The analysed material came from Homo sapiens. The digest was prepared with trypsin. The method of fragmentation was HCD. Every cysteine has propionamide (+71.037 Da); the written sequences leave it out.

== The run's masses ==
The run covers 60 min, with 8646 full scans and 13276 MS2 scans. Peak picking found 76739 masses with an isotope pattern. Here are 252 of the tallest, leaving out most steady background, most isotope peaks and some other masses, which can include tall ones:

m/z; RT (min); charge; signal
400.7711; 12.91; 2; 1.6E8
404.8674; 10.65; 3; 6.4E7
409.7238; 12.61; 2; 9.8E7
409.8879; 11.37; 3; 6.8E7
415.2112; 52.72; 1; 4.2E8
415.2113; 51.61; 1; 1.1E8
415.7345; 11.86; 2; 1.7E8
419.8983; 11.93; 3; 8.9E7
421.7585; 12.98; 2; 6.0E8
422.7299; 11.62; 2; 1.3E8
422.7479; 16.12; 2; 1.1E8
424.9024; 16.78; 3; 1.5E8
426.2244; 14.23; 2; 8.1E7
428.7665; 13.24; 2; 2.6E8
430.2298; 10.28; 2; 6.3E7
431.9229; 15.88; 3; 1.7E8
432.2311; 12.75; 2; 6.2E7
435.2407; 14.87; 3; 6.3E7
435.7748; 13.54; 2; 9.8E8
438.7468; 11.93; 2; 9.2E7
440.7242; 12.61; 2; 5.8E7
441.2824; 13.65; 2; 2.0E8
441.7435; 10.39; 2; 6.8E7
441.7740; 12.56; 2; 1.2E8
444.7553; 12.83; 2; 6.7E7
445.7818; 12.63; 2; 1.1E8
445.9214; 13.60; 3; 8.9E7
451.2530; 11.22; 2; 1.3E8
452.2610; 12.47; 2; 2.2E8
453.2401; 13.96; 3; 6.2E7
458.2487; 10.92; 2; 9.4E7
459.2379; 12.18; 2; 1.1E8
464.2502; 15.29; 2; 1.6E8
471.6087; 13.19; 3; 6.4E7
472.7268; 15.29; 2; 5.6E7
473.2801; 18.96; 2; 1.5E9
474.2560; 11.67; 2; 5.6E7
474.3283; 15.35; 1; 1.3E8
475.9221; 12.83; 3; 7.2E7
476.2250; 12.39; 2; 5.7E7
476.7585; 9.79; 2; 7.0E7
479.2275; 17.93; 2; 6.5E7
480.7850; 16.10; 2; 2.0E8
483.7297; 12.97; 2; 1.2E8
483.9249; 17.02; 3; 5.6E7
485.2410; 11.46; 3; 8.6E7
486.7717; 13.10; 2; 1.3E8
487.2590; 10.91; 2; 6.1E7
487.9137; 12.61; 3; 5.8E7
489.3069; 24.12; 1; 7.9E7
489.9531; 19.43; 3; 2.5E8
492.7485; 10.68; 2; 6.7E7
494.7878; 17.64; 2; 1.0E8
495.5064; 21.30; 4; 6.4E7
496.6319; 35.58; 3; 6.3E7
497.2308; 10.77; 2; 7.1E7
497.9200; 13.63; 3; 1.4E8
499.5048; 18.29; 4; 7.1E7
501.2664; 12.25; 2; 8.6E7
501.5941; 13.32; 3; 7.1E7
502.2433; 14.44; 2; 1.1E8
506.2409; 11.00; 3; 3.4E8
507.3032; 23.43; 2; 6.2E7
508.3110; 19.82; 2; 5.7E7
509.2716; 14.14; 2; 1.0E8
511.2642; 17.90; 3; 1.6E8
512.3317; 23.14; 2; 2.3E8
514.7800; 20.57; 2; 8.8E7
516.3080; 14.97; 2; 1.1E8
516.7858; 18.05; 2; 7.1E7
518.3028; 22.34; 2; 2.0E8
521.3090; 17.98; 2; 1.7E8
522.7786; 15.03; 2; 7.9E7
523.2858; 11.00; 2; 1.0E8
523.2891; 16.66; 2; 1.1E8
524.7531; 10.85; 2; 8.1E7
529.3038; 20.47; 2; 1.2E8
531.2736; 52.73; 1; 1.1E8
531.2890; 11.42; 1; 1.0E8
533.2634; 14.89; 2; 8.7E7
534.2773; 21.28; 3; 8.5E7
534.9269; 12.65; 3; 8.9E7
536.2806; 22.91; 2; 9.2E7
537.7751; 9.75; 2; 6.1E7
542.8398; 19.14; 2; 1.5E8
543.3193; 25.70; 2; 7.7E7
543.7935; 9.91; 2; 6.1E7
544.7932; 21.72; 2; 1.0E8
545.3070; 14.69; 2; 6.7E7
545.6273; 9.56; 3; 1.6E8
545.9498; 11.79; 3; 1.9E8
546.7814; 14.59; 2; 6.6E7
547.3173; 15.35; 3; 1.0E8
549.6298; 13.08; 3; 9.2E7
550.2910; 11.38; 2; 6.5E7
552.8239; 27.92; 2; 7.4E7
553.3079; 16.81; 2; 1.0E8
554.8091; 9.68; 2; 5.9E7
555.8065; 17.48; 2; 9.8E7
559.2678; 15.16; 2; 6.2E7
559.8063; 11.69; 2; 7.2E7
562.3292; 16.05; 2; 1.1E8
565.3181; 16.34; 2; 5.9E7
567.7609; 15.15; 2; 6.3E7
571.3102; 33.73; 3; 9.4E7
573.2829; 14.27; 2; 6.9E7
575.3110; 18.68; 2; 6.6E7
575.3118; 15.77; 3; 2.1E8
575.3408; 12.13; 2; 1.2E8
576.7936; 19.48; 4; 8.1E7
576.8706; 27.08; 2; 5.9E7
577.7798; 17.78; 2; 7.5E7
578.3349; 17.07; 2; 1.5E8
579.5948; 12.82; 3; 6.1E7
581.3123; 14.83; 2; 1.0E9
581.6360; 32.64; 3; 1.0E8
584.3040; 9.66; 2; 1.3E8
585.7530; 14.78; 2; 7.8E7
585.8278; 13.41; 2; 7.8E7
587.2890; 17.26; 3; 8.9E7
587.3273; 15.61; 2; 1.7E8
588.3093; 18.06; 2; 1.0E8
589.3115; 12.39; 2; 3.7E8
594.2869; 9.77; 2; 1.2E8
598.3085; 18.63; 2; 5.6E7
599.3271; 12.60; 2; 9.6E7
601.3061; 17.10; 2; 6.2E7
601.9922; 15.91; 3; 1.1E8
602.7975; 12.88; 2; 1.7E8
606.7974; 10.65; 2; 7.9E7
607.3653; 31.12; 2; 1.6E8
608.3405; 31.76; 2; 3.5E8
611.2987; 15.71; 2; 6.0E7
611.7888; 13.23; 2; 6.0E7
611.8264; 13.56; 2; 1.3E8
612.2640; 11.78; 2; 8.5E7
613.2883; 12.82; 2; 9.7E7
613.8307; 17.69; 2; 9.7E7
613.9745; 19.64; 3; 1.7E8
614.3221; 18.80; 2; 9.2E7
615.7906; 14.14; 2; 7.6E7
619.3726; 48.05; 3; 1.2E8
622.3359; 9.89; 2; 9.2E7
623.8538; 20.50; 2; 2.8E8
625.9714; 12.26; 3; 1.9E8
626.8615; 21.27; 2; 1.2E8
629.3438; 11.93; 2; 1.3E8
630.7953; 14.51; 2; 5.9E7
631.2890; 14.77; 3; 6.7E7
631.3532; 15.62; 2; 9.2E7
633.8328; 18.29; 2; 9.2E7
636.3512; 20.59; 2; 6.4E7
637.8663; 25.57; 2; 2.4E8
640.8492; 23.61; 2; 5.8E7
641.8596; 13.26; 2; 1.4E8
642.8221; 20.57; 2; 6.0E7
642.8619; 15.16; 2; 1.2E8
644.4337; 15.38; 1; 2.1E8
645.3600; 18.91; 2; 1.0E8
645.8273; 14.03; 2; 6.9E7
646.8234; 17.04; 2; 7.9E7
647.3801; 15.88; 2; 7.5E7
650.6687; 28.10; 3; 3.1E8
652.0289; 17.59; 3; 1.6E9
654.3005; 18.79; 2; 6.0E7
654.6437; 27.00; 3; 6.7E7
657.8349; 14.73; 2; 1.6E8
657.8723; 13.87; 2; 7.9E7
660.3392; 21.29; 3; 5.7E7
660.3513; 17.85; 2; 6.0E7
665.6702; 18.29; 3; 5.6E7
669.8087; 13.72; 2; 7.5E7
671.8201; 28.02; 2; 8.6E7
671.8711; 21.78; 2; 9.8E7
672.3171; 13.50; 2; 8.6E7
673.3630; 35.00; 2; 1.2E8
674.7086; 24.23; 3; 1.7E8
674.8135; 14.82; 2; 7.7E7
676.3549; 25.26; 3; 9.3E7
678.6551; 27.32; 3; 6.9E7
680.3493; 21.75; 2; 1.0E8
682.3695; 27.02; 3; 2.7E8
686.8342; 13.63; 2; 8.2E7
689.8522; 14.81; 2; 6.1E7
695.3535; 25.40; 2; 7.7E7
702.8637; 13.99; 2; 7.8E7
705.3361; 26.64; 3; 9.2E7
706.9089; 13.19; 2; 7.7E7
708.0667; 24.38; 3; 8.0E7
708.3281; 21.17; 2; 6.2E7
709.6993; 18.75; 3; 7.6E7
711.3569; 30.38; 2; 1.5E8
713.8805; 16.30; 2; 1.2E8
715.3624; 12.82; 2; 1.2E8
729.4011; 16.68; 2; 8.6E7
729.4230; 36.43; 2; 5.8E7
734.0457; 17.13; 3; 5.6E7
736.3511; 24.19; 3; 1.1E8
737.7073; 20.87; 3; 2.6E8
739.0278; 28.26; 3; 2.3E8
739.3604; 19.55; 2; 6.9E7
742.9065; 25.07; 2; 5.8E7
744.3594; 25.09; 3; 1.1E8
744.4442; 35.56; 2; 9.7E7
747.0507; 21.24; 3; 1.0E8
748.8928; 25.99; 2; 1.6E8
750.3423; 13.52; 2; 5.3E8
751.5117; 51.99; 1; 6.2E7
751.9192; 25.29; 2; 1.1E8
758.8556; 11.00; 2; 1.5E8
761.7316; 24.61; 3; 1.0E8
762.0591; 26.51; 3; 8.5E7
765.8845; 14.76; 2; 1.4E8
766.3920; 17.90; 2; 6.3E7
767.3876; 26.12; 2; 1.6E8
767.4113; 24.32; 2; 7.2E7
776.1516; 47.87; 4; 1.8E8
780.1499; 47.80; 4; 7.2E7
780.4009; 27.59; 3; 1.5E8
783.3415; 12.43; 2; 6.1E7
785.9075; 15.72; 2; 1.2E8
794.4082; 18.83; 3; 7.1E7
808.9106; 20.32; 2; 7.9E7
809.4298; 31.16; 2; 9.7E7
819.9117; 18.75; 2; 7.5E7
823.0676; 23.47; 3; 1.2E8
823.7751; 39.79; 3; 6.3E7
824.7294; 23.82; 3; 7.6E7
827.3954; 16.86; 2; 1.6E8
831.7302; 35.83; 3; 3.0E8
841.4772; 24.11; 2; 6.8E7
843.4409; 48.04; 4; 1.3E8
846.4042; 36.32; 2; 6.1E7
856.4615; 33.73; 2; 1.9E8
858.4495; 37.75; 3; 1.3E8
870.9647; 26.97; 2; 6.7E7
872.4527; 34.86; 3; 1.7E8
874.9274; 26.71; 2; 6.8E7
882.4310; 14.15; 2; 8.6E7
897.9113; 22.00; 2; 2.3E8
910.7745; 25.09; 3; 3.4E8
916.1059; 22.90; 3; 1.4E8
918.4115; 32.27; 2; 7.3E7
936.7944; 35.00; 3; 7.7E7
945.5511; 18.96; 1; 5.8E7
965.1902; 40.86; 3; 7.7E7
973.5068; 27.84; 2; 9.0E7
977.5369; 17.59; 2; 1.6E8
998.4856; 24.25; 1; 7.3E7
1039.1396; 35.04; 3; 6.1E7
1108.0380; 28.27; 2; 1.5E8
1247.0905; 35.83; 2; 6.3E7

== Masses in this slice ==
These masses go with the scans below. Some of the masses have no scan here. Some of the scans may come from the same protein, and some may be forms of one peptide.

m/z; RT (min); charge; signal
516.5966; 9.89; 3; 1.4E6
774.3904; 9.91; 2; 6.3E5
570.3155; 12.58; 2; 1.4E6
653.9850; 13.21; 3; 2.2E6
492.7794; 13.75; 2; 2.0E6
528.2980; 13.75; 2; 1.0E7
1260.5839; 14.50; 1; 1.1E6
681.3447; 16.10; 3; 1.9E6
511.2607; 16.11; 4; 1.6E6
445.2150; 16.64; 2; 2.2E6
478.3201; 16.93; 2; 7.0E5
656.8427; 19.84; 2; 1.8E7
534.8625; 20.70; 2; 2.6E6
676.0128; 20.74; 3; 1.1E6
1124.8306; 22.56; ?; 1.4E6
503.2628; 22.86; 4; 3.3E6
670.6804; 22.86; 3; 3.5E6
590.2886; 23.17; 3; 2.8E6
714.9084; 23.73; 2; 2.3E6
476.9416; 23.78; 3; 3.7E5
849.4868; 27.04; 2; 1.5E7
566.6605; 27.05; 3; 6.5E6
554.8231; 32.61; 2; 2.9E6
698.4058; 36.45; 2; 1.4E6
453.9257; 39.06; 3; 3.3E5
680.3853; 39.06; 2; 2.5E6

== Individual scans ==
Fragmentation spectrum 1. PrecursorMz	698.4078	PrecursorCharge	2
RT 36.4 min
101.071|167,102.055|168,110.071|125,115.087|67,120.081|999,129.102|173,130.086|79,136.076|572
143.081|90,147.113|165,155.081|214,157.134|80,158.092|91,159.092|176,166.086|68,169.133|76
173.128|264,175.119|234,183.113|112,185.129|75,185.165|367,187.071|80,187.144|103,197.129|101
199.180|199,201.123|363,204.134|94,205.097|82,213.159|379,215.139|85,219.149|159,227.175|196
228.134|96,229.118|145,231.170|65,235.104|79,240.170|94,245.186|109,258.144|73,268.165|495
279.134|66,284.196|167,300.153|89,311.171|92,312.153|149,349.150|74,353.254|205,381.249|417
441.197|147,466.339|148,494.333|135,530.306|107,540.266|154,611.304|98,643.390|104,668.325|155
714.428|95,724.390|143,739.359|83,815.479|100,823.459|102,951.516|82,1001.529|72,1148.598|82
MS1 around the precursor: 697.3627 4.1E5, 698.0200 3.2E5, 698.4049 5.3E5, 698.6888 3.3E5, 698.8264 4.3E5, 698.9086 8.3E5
Likeliest peptide: VIAPVDEVQISIL (almost certain, 99%)
From: Platelet endothelial cell adhesion molecule (PECAM1, P16284)
Marked peaks:
101.071,Imm-Q
102.055,Imm-E
185.165,a2+
213.159,b2+
227.175,y2-H2O+
245.186,y2+
284.196,b3+
353.254,a4+
381.249,b4+
724.390,b7+
823.459,b8+
951.516,b9+

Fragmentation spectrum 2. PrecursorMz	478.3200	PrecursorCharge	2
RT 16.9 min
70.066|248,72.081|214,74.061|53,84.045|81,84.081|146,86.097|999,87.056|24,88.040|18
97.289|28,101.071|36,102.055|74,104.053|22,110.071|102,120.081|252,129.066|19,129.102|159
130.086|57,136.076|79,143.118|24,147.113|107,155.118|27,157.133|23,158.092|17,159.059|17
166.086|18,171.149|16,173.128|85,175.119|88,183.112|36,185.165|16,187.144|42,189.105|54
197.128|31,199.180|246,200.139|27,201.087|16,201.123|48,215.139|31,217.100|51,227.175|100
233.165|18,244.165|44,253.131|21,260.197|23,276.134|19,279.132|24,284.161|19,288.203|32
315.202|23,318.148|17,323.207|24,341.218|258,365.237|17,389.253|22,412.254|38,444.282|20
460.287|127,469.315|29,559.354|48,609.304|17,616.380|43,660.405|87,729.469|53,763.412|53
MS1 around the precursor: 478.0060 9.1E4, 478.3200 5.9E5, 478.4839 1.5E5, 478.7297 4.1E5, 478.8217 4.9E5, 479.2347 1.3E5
Likeliest peptide: LLLFKPPK (almost certain, 99%)
From: Band 3 anion transport protein (SLC4A1, P02730)
Marked peaks:
70.066,Imm-P
84.081,Imm-K-NH3
86.097,Imm-L/I
120.081,Imm-F
129.102,y1-H2O+
130.086,y1-NH3+
147.113,y1+
199.180,a2+
227.175,b2+
244.165,y2+
323.207,y3-H2O+
341.218,y3+
365.237,y6++
389.253,internal LFK
469.315,y4+
616.380,y5+
729.469,y6+

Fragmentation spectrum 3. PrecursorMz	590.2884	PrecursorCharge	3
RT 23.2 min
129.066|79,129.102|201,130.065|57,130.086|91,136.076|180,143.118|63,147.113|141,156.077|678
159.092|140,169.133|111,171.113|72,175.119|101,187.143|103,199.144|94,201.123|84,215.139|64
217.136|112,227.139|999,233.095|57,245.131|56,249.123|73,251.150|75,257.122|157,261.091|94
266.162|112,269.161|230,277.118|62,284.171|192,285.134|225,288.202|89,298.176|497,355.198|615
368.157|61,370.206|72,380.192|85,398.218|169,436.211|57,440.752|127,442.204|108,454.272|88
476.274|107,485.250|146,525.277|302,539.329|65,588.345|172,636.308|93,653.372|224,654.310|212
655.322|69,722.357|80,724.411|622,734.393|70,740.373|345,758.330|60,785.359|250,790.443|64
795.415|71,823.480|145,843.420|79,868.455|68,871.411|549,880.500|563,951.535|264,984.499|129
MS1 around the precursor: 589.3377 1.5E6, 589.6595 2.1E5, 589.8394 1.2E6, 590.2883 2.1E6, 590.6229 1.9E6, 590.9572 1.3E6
Likeliest peptide: FHISPTGMIMEGAQLH (almost certain, 99%)
From: Platelet endothelial cell adhesion molecule (PECAM1, P16284)
Marked peaks:
156.077,y1+
251.150,y2-H2O+
257.122,internal GAQ
269.161,y2+
285.134,b2+
298.176,internal ISP
370.206,internal GAQL
380.192,y3-NH3+
398.218,b3+
436.211,b8++
485.250,b4+
525.277,y5+
636.308,y6-H2O+
722.357,b7-H2O+
740.373,b7+
785.359,y7+
843.420,a8+
871.411,b8+
984.499,b9+

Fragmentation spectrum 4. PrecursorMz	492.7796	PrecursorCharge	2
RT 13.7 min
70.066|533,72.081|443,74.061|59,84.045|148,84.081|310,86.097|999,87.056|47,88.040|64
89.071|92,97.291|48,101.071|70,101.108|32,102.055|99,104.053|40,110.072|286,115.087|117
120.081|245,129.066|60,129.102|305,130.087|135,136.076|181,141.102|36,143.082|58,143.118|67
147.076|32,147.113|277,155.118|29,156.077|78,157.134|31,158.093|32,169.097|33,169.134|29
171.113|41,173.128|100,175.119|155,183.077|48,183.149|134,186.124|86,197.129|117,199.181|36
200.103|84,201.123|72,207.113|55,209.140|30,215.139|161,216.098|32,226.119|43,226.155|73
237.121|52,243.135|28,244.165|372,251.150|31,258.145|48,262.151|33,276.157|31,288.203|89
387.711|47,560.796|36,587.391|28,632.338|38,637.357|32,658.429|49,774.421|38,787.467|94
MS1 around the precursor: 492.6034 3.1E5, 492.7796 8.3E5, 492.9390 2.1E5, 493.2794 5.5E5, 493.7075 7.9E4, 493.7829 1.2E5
Likeliest peptide: PIHFTIEK (about even, 45%)
From: Platelet endothelial cell adhesion molecule (PECAM1, P16284), if the peptide is right
Marked peaks:
70.066,Imm-P
74.061,Imm-T
84.045,Imm-E-H2O
84.081,Imm-K-NH3
86.097,Imm-L/I
101.108,Imm-K
102.055,Imm-E
110.072,Imm-H
120.081,Imm-F
129.102,y1-H2O+
130.087,y1-NH3+
147.113,y1+
183.149,a2+
258.145,y2-H2O+
276.157,y2+
387.711,y6++
637.357,y5+
774.421,y6+

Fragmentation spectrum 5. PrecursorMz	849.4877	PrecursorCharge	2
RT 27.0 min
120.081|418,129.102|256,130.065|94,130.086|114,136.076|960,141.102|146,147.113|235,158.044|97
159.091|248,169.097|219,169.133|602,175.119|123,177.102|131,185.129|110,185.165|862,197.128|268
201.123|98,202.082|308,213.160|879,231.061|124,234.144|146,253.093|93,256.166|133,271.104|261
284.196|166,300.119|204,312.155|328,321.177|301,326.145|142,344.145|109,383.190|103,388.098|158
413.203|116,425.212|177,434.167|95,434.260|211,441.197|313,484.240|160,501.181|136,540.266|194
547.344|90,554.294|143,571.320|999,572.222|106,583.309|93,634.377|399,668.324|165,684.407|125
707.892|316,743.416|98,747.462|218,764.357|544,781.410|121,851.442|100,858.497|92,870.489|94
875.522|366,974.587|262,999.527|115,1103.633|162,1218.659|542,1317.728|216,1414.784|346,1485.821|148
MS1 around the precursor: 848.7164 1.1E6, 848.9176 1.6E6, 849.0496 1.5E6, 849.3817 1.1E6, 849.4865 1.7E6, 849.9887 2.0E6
Relative to scan 1, this peptide measures about 302.16 Da heavier. The peaks in common include scan 1's b2+ and b3+. Moved by the same mass: scan 1's y2+ to 547.344 (y5+ here).
Likeliest peptide: VIAPVDEVQISILSSK (almost certain, 99%)
From: Platelet endothelial cell adhesion molecule (PECAM1, P16284)
Marked peaks:
129.102,y1-H2O+
130.086,y1-NH3+
147.113,y1+
185.165,a2+
213.160,b2+
234.144,y2+
284.196,b3+
312.155,internal PVD
321.177,y3+
344.145,internal VDE
383.190,internal APVD
434.260,y4+
441.197,internal PVDE
540.266,internal PVDEV
547.344,y5+
634.377,y6+
668.324,internal PVDEVQ
707.892,y13++
743.416,y14++
747.462,y7+
858.497,y8-NH3+
875.522,y8+
974.587,y9+
1103.633,y10+
1218.659,y11+
1317.728,y12+
1414.784,y13+
1485.821,y14+
Another precursor seems to contribute: NSSYFVEWIPNNVK, 2+, precursor 848.92. Ions: b2+ 202.082, y5+ 571.320, y6+ 684.407, y7+ 870.489, y8+ 999.527

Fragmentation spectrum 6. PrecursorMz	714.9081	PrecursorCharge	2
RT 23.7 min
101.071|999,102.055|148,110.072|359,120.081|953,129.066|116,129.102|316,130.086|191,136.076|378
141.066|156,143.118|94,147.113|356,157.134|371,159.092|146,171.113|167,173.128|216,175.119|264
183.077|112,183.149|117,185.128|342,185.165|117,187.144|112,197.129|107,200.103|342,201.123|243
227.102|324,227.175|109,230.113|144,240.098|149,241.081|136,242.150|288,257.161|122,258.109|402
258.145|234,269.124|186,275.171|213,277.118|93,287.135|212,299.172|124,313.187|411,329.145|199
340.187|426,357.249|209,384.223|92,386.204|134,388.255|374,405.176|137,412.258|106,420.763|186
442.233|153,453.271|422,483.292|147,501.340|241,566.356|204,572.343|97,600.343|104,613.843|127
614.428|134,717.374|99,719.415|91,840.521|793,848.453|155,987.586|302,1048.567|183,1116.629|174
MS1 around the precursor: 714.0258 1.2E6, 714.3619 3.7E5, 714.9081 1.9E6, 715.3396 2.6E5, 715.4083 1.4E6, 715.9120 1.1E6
Likeliest peptide: LAQEFPEIIIQK (almost certain, 99%)
From: Platelet endothelial cell adhesion molecule (PECAM1, P16284)
Marked peaks:
101.071,Imm-Q
102.055,Imm-E
120.081,Imm-F
129.102,y1-H2O+
130.086,y1-NH3+
147.113,y1+
157.134,a2+
185.128,b2+
257.161,y2-H2O+
258.145,y2-NH3+
275.171,y2+
313.187,b3+
329.145,internal AQE
340.187,internal PEI
388.255,y3+
405.176,internal QEF
420.763,y7++
442.233,b4+
453.271,internal PEII
501.340,y4+
566.356,internal PEIII
613.843,y10-H2O++
614.428,y5+
840.521,y7+
987.586,y8+
1116.629,y9+

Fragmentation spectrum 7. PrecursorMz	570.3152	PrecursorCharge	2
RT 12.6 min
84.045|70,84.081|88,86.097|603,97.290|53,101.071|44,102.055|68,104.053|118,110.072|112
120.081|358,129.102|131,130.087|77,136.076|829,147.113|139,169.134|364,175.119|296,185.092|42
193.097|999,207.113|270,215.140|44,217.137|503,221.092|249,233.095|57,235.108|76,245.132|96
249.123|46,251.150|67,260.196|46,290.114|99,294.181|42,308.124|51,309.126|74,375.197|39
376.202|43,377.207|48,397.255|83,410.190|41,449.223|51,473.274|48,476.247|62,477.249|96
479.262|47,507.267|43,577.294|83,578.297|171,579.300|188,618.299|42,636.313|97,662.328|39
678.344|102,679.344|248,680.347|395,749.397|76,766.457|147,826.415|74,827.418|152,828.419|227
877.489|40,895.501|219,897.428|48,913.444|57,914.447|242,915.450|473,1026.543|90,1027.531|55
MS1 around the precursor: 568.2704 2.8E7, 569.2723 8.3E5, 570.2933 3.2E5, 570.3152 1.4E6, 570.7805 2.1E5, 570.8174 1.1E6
Likeliest peptide: IMEGAQLHIK (highly likely, 90%)
From: Platelet endothelial cell adhesion molecule (PECAM1, P16284)
Marked peaks:
84.045,Imm-E-H2O
84.081,Imm-K-NH3
86.097,Imm-L/I
101.071,Imm-Q
102.055,Imm-E
104.053,Imm-M
110.072,Imm-H
129.102,y1-H2O+
130.087,y1-NH3+
147.113,y1+
217.137,a2+
245.132,b2+
260.196,y2+
397.255,y3+
766.457,y7+
877.489,y8-H2O+
895.501,y8+
1026.543,y9+

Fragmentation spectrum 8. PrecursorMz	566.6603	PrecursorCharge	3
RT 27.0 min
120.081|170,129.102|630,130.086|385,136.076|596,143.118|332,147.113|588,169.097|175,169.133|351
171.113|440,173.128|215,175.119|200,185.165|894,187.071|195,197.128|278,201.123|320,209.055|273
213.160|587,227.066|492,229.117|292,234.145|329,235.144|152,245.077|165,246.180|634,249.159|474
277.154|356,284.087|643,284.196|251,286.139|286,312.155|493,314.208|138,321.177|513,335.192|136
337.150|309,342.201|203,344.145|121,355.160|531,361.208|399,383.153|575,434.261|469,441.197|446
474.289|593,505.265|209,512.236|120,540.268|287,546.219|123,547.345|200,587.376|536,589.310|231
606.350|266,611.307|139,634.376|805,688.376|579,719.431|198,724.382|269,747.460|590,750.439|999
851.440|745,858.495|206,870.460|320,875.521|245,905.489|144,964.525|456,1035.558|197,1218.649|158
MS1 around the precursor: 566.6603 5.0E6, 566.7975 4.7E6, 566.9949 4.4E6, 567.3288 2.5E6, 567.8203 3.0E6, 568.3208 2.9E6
The same neutral mass as scan 5, in a different charge state and at about the same time. Recurring here: scan 5's y2+, y3+, y4+, y5+, y6+, y7+, y8+ and y11+.
Likeliest peptide: VIAPVDEVQISILSSK (almost certain, 99%)
From: Platelet endothelial cell adhesion molecule (PECAM1, P16284)
Marked peaks:
129.102,y1-H2O+
130.086,y1-NH3+
147.113,y1+
185.165,a2+
213.160,b2+
234.145,y2+
284.196,b3+
312.155,internal PVD
314.208,internal ISI
321.177,y3+
344.145,internal VDE
434.261,y4+
441.197,internal PVDE
540.268,internal PVDEV
547.345,y5+
634.376,y6+
724.382,b7+
747.460,y7+
858.495,y8-NH3+
875.521,y8+
1218.649,y11+

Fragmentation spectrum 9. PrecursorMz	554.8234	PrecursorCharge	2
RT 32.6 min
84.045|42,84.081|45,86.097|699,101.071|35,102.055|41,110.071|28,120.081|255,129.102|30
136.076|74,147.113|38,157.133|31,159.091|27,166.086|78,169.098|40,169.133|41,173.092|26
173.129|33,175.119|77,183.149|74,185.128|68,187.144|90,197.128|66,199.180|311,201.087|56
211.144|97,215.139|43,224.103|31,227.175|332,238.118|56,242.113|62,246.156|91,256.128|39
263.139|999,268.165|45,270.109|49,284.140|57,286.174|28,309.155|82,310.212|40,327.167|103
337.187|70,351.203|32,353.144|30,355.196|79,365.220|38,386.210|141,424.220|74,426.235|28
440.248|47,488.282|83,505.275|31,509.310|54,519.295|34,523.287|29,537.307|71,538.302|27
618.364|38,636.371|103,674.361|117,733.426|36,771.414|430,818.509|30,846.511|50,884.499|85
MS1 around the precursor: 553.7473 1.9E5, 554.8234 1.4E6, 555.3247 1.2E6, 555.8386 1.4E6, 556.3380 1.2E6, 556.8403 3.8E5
Likeliest peptide: LPVPASAPIPF (almost certain, 99%)
From: Choline transporter-like protein 1 (SLC44A1, Q8WWI5)
Marked peaks:
86.097,Imm-L/I
120.081,Imm-F
166.086,y1+
183.149,a2+
211.144,b2+
238.118,internal PAS-H2O
256.128,internal PAS
263.139,y2+
268.165,internal VPA
310.212,b3+
327.167,internal PASA
355.196,internal VPAS
365.220,internal PVPA
424.220,internal PASAP
523.287,internal PVPASA
618.364,b7-H2O+
636.371,b7+
733.426,b8+
818.509,a9+
846.511,b9+

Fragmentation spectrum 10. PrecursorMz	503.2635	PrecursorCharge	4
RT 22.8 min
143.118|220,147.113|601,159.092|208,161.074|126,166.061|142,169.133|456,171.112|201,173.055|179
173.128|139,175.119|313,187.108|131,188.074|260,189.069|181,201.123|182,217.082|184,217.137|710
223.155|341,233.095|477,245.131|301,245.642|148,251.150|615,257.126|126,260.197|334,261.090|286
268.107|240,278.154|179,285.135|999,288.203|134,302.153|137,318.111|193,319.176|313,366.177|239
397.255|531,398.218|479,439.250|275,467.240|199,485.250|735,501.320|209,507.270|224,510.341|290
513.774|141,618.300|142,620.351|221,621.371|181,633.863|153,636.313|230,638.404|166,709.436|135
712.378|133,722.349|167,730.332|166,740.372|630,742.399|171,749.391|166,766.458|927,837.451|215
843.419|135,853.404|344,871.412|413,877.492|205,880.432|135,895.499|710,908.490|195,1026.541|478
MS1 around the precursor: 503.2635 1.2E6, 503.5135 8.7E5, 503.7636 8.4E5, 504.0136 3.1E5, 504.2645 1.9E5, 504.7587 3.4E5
Relative to scan 3, this peptide measures about 241.18 Da heavier. Recurring here: that scan's b2+, b3+, b4+, b7+ and b8+. Moved by the same mass: scan 3's y1+ to 397.255 (y3+ here), y2+ to 510.341 (y4+ here), y5+ to 766.458 (y7+ here), y7+ to 1026.541 (y9+ here).
Likeliest peptide: FHISPTGMIMEGAQLHIK (almost certain, 99%)
From: Platelet endothelial cell adhesion molecule (PECAM1, P16284)
Marked peaks:
147.113,y1+
161.074,internal GM-CO
173.128,internal IS-CO
189.069,internal GM
201.123,internal IS
217.137,internal MI-CO
223.155,internal HI-CO
233.095,internal ME-CO
245.131,internal MI
251.150,internal HI
257.126,internal GAQ
260.197,y2+
261.090,internal ME
285.135,b2+
302.153,internal GMI
318.111,internal MEG
397.255,y3+
398.218,b3+
439.250,y8-H2O++
467.240,b4-H2O+
485.250,b4+
510.341,y4+
513.774,y9++
621.371,y5-NH3+
638.404,y5+
709.436,y6+
712.378,a7+
740.372,b7+
766.458,y7+
843.419,a8+
853.404,b8-H2O+
871.412,b8+
877.492,y8-H2O+
895.499,y8+
1026.541,y9+

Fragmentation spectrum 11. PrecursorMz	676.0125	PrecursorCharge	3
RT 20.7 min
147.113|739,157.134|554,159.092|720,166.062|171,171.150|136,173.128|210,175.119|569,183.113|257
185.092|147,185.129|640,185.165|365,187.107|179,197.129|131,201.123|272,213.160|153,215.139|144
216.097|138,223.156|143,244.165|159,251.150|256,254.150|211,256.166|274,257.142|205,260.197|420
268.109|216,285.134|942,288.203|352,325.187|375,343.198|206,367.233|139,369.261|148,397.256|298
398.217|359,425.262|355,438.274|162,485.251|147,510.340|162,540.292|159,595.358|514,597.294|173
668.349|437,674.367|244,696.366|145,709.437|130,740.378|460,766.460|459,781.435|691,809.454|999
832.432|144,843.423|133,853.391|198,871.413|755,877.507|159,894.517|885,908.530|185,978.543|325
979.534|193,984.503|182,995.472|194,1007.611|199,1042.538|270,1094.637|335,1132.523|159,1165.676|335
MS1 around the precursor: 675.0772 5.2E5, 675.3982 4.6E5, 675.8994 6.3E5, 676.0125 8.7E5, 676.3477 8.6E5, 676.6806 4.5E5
Against scan 10, this peptide measures about 15.99 Da heavier. The peaks in common include that scan's b7+, b8+, y1+, y2+, y3+, y4+, y6+ and y7+. Moved by the same mass: that scan's y9+ to 1042.538.
Likeliest peptide: FHISPTGMIM(+15.99)EGAQLHIK (almost certain, 99%)
From: Platelet endothelial cell adhesion molecule (PECAM1, P16284)
Marked peaks:
147.113,y1+
257.142,a2+
260.197,y2+
285.134,b2+
397.256,y3+
398.217,b3+
485.251,b4+
510.340,y4+
709.437,y6+
740.378,b7+
766.460,y7+
843.423,a8+
871.413,b8+
978.543,y9-CH4SO+
984.503,b9+
1042.538,y9+
Another precursor seems to contribute: ALASILLQDHIR, 2+, precursor 675.40. Ions: y1+ 175.119, b2+ 185.129, b3+ 256.166, y2+ 288.203, b4+ 343.198, y3+ 425.262, y4+ 540.292, y5+ 668.349, y6+ 781.435, y7+ 894.517, y9+ 1094.637, y10+ 1165.676

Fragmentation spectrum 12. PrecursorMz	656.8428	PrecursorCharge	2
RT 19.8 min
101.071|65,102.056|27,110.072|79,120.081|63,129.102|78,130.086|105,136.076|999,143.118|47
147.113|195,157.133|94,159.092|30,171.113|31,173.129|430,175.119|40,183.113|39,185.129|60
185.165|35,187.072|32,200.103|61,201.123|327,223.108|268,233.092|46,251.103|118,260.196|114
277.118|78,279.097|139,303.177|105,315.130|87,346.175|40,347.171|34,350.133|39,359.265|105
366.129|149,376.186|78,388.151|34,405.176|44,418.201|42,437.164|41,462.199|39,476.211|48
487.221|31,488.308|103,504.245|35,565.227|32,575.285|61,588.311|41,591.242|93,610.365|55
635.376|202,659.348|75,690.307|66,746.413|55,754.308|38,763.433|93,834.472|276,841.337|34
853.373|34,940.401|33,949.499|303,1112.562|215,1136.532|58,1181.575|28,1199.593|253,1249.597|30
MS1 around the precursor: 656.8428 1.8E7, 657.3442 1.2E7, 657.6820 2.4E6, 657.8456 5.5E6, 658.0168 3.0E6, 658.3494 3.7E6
Likeliest peptide: ISYDAQFEVIK (almost certain, 99%)
From: Platelet endothelial cell adhesion molecule (PECAM1, P16284)
Marked peaks:
101.071,Imm-Q
102.056,Imm-E
120.081,Imm-F
129.102,y1-H2O+
130.086,y1-NH3+
136.076,Imm-Y
147.113,y1+
173.129,a2+
183.113,b2-H2O+
187.072,internal DA
200.103,internal AQ
201.123,b2+
223.108,internal SY-CO
233.092,internal SY-H2O
251.103,internal SY
260.196,y2+
277.118,internal FE
279.097,internal YD
315.130,internal DAQ
346.175,b3-H2O+
347.171,internal AQF
350.133,internal YDA
359.265,y3+
366.129,internal SYD
376.186,internal FEV
405.176,internal QFE
437.164,internal SYDA
462.199,internal DAQF
476.211,internal AQFE
488.308,y4+
504.245,internal QFEV
635.376,y5+
746.413,y6-NH3+
763.433,y6+
834.472,y7+
949.499,y8+
1112.562,y9+
1181.575,y10-H2O+
1199.593,y10+
Another precursor seems to contribute: LASTLVHLGEYQAAVDGAR, 3+, precursor 657.68. Ions: y1+ 175.119, b2+ 185.129, y3+ 303.177, y4+ 418.201, y6+ 588.311, y7+ 659.348, y11+ 1136.532

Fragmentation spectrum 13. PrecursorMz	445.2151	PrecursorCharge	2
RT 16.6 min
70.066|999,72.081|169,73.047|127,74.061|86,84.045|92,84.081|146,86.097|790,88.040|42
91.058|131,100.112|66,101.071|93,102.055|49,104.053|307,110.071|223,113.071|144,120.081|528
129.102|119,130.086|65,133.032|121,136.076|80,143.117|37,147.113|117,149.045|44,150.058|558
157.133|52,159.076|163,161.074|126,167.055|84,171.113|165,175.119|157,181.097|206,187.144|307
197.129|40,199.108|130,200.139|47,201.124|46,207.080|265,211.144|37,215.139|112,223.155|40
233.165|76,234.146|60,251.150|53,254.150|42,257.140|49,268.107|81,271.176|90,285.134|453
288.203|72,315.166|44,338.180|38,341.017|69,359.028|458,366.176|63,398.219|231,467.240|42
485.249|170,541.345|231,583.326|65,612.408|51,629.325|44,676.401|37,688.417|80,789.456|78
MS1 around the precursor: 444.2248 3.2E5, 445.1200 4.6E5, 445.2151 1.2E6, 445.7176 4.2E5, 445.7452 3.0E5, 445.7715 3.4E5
Compared with scan 3, this peptide measures about 879.43 Da lighter. The peaks in common include scan 3's b2+, b3+ and b4+.
Likeliest peptide: FHISPTGM (almost certain, 98%)
From: Platelet endothelial cell adhesion molecule (PECAM1, P16284)
Marked peaks:
70.066,Imm-P
74.061,Imm-T
86.097,Imm-L/I
104.053,Imm-M
110.071,Imm-H
120.081,Imm-F
150.058,y1+
159.076,internal TG
171.113,internal PT-CO
181.097,internal PT-H2O
199.108,internal PT
201.124,internal IS
207.080,y2+
223.155,internal HI-CO
251.150,internal HI
257.140,a2+
285.134,b2+
338.180,internal HIS
398.219,b3+
467.240,b4-H2O+
485.249,b4+

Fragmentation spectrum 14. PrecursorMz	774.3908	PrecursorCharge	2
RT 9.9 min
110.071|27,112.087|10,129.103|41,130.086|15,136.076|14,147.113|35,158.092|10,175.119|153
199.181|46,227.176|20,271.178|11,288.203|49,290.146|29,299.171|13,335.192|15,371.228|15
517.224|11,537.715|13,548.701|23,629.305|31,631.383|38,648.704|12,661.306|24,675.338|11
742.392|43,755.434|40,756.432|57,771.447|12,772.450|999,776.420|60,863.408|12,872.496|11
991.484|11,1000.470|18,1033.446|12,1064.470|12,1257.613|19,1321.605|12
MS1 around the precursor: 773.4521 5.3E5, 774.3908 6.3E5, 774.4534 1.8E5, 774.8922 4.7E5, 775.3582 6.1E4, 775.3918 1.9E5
Likeliest peptide: IISGIHM(+15.99)QTSESTK (highly likely, 90%)
From: Platelet endothelial cell adhesion molecule (PECAM1, P16284)
Marked peaks:
110.071,Imm-H
129.103,y1-H2O+
130.086,y1-NH3+
147.113,y1+
199.181,a2+
227.176,b2+
335.192,y3+
371.228,b4+
629.305,y12-CH4SO++
661.306,y12++
742.392,parent-CH4SO++
863.408,y8-CH4SO+
1000.470,y9-CH4SO+
1064.470,y9+
1257.613,y12-CH4SO+
1321.605,y12+

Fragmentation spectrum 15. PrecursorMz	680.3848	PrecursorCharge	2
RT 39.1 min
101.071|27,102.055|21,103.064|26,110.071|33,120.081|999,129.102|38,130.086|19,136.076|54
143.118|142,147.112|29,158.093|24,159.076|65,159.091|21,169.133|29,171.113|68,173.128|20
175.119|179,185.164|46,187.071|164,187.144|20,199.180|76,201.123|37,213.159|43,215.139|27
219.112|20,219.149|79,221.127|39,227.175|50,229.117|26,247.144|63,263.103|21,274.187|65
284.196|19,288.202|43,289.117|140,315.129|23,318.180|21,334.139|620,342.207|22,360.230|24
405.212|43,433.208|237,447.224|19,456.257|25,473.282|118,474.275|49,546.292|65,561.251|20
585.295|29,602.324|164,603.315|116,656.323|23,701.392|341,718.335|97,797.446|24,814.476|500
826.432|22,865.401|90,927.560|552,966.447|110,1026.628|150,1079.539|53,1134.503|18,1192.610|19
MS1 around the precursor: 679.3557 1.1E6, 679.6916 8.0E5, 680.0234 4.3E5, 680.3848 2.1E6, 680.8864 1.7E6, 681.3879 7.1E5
Likeliest peptide: DAFVILVENALR (almost certain, 99%)
From: Choline transporter-like protein 1 (SLC44A1, Q8WWI5)
Marked peaks:
102.055,Imm-E
120.081,Imm-F
158.093,y1-NH3+
159.076,a2+
175.119,y1+
185.164,internal VI-CO
187.071,b2+
199.180,internal IL-CO
201.123,internal VE-CO
213.159,internal VI
219.112,internal AF
219.149,internal FV-CO
227.175,internal IL
229.117,internal VE
247.144,internal FV
288.202,y2+
315.129,internal ENA
318.180,internal AFV
334.139,b3+
360.230,internal FVI
405.212,a4+
433.208,b4+
456.257,y4-NH3+
473.282,y4+
546.292,b5+
585.295,y5-NH3+
602.324,y5+
701.392,y6+
797.446,y7-NH3+
814.476,y7+
927.560,y8+
1026.628,y9+

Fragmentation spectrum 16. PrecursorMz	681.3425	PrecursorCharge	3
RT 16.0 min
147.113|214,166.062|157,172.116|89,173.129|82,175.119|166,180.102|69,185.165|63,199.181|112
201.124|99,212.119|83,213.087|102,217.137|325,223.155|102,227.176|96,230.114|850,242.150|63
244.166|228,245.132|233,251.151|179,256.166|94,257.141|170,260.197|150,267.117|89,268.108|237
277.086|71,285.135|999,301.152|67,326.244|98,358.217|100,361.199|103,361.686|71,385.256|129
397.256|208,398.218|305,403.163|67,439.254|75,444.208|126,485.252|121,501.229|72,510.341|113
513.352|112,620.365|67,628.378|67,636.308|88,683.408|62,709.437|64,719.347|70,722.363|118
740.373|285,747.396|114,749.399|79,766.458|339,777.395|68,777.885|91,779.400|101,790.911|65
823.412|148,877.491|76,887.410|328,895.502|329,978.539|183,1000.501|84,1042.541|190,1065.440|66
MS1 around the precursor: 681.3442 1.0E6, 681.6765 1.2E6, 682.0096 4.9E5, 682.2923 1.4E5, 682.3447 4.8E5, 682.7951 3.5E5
Compared with scan 11, this peptide measures about 15.99 Da heavier. Recurring here: scan 11's b7+, y1+, y2+, y3+, y4+, y6+, y7+ and y9+. Shifted by that mass: that scan's b8+ to 887.410, b9+ to 1000.501.
Likeliest peptide: FHISPTGM(+15.99)IM(+15.99)EGAQLHIK (almost certain, 99%)
From: Platelet endothelial cell adhesion molecule (PECAM1, P16284)
Marked peaks:
147.113,y1+
173.129,internal IS-CO
201.124,internal IS
223.155,internal HI-CO
242.150,internal QL
251.151,internal HI
257.141,a2+
260.197,y2+
277.086,internal M(+15.99)E
285.135,b2+
361.686,b7-H2O++
397.256,y3+
398.218,b3+
403.163,internal PTGM(+15.99)
444.208,b8++
485.252,b4+
510.341,y4+
709.437,y6+
722.363,b7-H2O+
740.373,b7+
747.396,y14-CH4SO++
766.458,y7+
779.400,y14++
823.412,b8-CH4SO+
877.491,y8-H2O+
887.410,b8+
895.502,y8+
978.539,y9-CH4SO+
1000.501,b9+
1042.541,y9+

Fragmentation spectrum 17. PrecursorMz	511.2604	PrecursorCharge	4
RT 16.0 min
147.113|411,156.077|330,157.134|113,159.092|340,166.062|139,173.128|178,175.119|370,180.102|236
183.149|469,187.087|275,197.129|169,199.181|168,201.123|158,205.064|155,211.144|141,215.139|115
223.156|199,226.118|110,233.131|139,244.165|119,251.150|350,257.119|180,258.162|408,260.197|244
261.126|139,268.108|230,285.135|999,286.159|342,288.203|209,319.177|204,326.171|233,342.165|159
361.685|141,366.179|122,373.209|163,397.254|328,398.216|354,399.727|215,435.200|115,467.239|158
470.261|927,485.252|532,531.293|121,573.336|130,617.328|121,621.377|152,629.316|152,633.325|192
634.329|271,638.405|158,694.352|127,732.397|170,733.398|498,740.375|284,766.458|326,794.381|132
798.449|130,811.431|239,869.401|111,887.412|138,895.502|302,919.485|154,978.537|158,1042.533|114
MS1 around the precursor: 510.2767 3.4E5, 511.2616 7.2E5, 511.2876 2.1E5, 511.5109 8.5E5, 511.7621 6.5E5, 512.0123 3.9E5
The same neutral mass as scan 16, in a different charge state and at about the same time. The peaks in common include scan 16's b7+, b8+, y1+, y2+, y3+, y7+, y8+ and y9+.
Likeliest peptide: FHISPTGM(+15.99)IM(+15.99)EGAQLHIK (almost certain, 99%)
From: Platelet endothelial cell adhesion molecule (PECAM1, P16284)
Marked peaks:
147.113,y1+
260.197,y2+
285.135,b2+
361.685,b7-H2O++
397.254,y3+
398.216,b3+
435.200,b8-H2O++
467.239,b4-H2O+
485.252,b4+
621.377,y5-NH3+
638.405,y5+
740.375,b7+
766.458,y7+
869.401,b8-H2O+
887.412,b8+
895.502,y8+
978.537,y9-CH4SO+
1042.533,y9+

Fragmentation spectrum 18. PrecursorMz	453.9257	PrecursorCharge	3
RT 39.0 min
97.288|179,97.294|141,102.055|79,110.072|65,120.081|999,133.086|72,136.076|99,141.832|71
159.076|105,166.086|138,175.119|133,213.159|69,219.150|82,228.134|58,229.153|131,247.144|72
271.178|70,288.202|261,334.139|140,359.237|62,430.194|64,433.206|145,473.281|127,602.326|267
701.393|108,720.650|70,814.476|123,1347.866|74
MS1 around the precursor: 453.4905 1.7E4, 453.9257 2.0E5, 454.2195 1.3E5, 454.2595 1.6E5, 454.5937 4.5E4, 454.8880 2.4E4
The same neutral mass as scan 15, at another charge and at about the same time. The peaks in common include that scan's b3+, b4+, y1+, y2+, y4+, y5+, y6+ and y7+.
Likeliest peptide: DAFVILVENALR (almost certain, 99%)
From: Choline transporter-like protein 1 (SLC44A1, Q8WWI5)
Marked peaks:
102.055,Imm-E
120.081,Imm-F
159.076,a2+
175.119,y1+
213.159,internal VI
219.150,internal FV-CO
247.144,internal FV
271.178,y2-NH3+
288.202,y2+
334.139,b3+
359.237,y3+
433.206,b4+
473.281,y4+
602.326,y5+
701.393,y6+
814.476,y7+

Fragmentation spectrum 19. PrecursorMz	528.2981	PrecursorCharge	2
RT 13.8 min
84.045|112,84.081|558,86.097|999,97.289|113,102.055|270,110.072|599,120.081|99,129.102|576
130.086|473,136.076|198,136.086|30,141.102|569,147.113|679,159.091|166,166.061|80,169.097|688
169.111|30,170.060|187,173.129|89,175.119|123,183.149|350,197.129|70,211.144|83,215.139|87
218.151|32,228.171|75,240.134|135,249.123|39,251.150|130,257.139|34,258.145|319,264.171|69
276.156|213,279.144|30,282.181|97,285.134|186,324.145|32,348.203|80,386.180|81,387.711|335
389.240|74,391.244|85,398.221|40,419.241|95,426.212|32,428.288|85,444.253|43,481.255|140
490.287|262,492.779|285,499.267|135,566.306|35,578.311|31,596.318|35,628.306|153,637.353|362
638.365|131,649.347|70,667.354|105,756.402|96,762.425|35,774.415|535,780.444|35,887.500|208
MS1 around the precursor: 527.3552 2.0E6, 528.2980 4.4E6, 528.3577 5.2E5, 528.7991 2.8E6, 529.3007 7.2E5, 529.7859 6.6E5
Likeliest peptide: APIHFTIEK (almost certain, 99%)
From: Platelet endothelial cell adhesion molecule (PECAM1, P16284)
Marked peaks:
84.045,Imm-E-H2O
84.081,Imm-K-NH3
86.097,Imm-L/I
102.055,Imm-E
110.072,Imm-H
120.081,Imm-F
129.102,y1-H2O+
130.086,y1-NH3+
141.102,a2+
147.113,y1+
169.097,b2+
183.149,internal PI-CO
197.129,internal TI-H2O
211.144,internal PI
215.139,internal TI
249.123,internal FT
251.150,internal IH
257.139,internal HF-CO
258.145,y2-H2O+
264.171,b3-H2O+
276.156,y2+
282.181,b3+
285.134,internal HF
348.203,internal PIH
386.180,internal HFT
387.711,y6++
389.240,y3+
391.244,a4+
398.221,internal IHF
419.241,b4+
444.253,y7++
490.287,y4+
492.779,y8++
499.267,internal IHFT
566.306,b5+
596.318,internal PIHFT
637.353,y5+
649.347,b6-H2O+
667.354,b6+
756.402,y6-H2O+
762.425,b7-H2O+
774.415,y6+
780.444,b7+
887.500,y7+

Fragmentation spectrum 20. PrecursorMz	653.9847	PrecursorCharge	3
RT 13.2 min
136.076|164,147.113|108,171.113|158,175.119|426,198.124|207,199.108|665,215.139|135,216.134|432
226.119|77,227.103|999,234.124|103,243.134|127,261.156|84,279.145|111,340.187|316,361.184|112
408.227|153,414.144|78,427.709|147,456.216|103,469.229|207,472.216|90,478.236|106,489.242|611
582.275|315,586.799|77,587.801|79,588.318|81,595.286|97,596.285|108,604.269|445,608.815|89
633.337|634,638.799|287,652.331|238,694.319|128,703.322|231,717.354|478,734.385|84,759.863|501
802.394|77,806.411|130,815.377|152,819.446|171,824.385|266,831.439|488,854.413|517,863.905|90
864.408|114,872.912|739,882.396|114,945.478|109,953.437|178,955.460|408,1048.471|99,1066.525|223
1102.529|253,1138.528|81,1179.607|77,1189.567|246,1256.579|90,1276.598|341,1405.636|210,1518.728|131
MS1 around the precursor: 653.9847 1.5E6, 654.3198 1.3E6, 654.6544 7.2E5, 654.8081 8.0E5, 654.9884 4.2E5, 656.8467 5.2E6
Likeliest peptide: SKPELESSFTHLDQGER (almost certain, 99%)
From: Platelet endothelial cell adhesion molecule (PECAM1, P16284)
Marked peaks:
175.119,y1+
198.124,b2-H2O+
199.108,b2-NH3+
215.139,internal EL-CO
216.134,b2+
227.103,internal PE
243.134,internal EL
340.187,internal PEL
361.184,y3+
427.709,y7++
469.229,y8-H2O++
472.216,y4-NH3+
478.236,y8++
489.242,y4+
582.275,y15+++
595.286,y10++
604.269,y5+
638.799,y11++
694.319,y12-H2O++
703.322,y12++
717.354,y6+
759.863,y13++
815.377,y14-H2O++
824.385,y14++
854.413,y7+
863.905,y15-H2O++
864.408,y15-H2O++ M+1
872.912,y15++
955.460,y8+
1102.529,y9+
1189.567,y10+
1276.598,y11+
1405.636,y12+
1518.728,y13+

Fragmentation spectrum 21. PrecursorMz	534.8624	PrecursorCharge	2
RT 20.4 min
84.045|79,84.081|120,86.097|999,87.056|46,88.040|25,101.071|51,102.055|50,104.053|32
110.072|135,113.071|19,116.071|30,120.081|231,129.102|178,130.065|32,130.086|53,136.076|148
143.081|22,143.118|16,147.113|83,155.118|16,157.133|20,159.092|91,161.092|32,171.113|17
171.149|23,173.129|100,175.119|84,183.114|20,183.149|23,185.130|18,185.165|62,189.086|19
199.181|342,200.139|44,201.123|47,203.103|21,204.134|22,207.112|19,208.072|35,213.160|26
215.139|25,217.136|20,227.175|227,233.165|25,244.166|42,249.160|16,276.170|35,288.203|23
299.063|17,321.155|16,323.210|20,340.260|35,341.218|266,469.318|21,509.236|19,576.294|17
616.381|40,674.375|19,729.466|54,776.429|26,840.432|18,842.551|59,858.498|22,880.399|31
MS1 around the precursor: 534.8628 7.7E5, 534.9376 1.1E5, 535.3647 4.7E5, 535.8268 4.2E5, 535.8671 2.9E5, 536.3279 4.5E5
Against scan 2, the neutral mass is about 113.08 Da heavier. The peaks in common include scan 2's b2+, y1+, y2+, y3+, y4+, y5+ and y6+.
Likeliest peptide: ILLLFKPPK (almost certain, 99%)
From: Band 3 anion transport protein (SLC4A1, P02730)
Marked peaks:
84.081,Imm-K-NH3
86.097,Imm-L/I
120.081,Imm-F
129.102,y1-H2O+
130.086,y1-NH3+
147.113,y1+
199.181,a2+
227.175,b2+
244.166,y2+
276.170,internal FK
323.210,y3-H2O+
340.260,b3+
341.218,y3+
469.318,y4+
616.381,y5+
729.466,y6+
842.551,y7+

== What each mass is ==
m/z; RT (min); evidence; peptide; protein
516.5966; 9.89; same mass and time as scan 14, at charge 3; IISGIHM(+15.99)QTSESTK; PECAM1
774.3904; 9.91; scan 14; IISGIHM(+15.99)QTSESTK; PECAM1
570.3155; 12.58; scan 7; IMEGAQLHIK; PECAM1
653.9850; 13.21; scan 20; SKPELESSFTHLDQGER; PECAM1
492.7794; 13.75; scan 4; PIHFTIEK (only a guess); PECAM1, if the peptide is right
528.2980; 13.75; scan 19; APIHFTIEK; PECAM1
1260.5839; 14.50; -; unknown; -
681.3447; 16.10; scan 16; FHISPTGM(+15.99)IM(+15.99)EGAQLHIK; PECAM1
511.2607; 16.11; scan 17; FHISPTGM(+15.99)IM(+15.99)EGAQLHIK; PECAM1
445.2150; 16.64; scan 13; FHISPTGM; PECAM1
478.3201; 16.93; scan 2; LLLFKPPK; SLC4A1
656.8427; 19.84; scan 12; ISYDAQFEVIK; PECAM1
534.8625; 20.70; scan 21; ILLLFKPPK; SLC4A1
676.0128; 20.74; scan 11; FHISPTGMIM(+15.99)EGAQLHIK; PECAM1
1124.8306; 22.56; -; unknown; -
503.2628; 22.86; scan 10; FHISPTGMIMEGAQLHIK; PECAM1
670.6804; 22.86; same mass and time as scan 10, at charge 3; FHISPTGMIMEGAQLHIK; PECAM1
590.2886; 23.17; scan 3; FHISPTGMIMEGAQLH; PECAM1
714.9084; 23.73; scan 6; LAQEFPEIIIQK; PECAM1
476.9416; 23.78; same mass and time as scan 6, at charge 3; LAQEFPEIIIQK; PECAM1
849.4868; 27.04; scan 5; VIAPVDEVQISILSSK; PECAM1
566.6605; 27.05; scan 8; VIAPVDEVQISILSSK; PECAM1
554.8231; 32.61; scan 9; LPVPASAPIPF; SLC44A1
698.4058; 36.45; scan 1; VIAPVDEVQISIL; PECAM1
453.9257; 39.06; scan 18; DAFVILVENALR; SLC44A1
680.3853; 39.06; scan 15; DAFVILVENALR; SLC44A1

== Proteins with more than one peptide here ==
- Scans 1, 3, 5, 6, 7, 8, 10, 11, 12, 13, 14, 16, 17, 19 and 20: 11 peptides of Platelet endothelial cell adhesion molecule (PECAM1, P16284). These scans cover residues 159-167, 210-223, 238-255, 263-274, 326-342, 413-423 and 496-511 of its 738 residues. Scan 4 may belong here too.
- Scans 2 and 21: 2 peptides of Band 3 anion transport protein (SLC4A1, P02730). These scans cover residues 809-817 of its 911 residues.
- Scans 9, 15 and 18: 2 peptides of Choline transporter-like protein 1 (SLC44A1, Q8WWI5). These scans cover residues 162-172 and 517-528 of its 657 residues.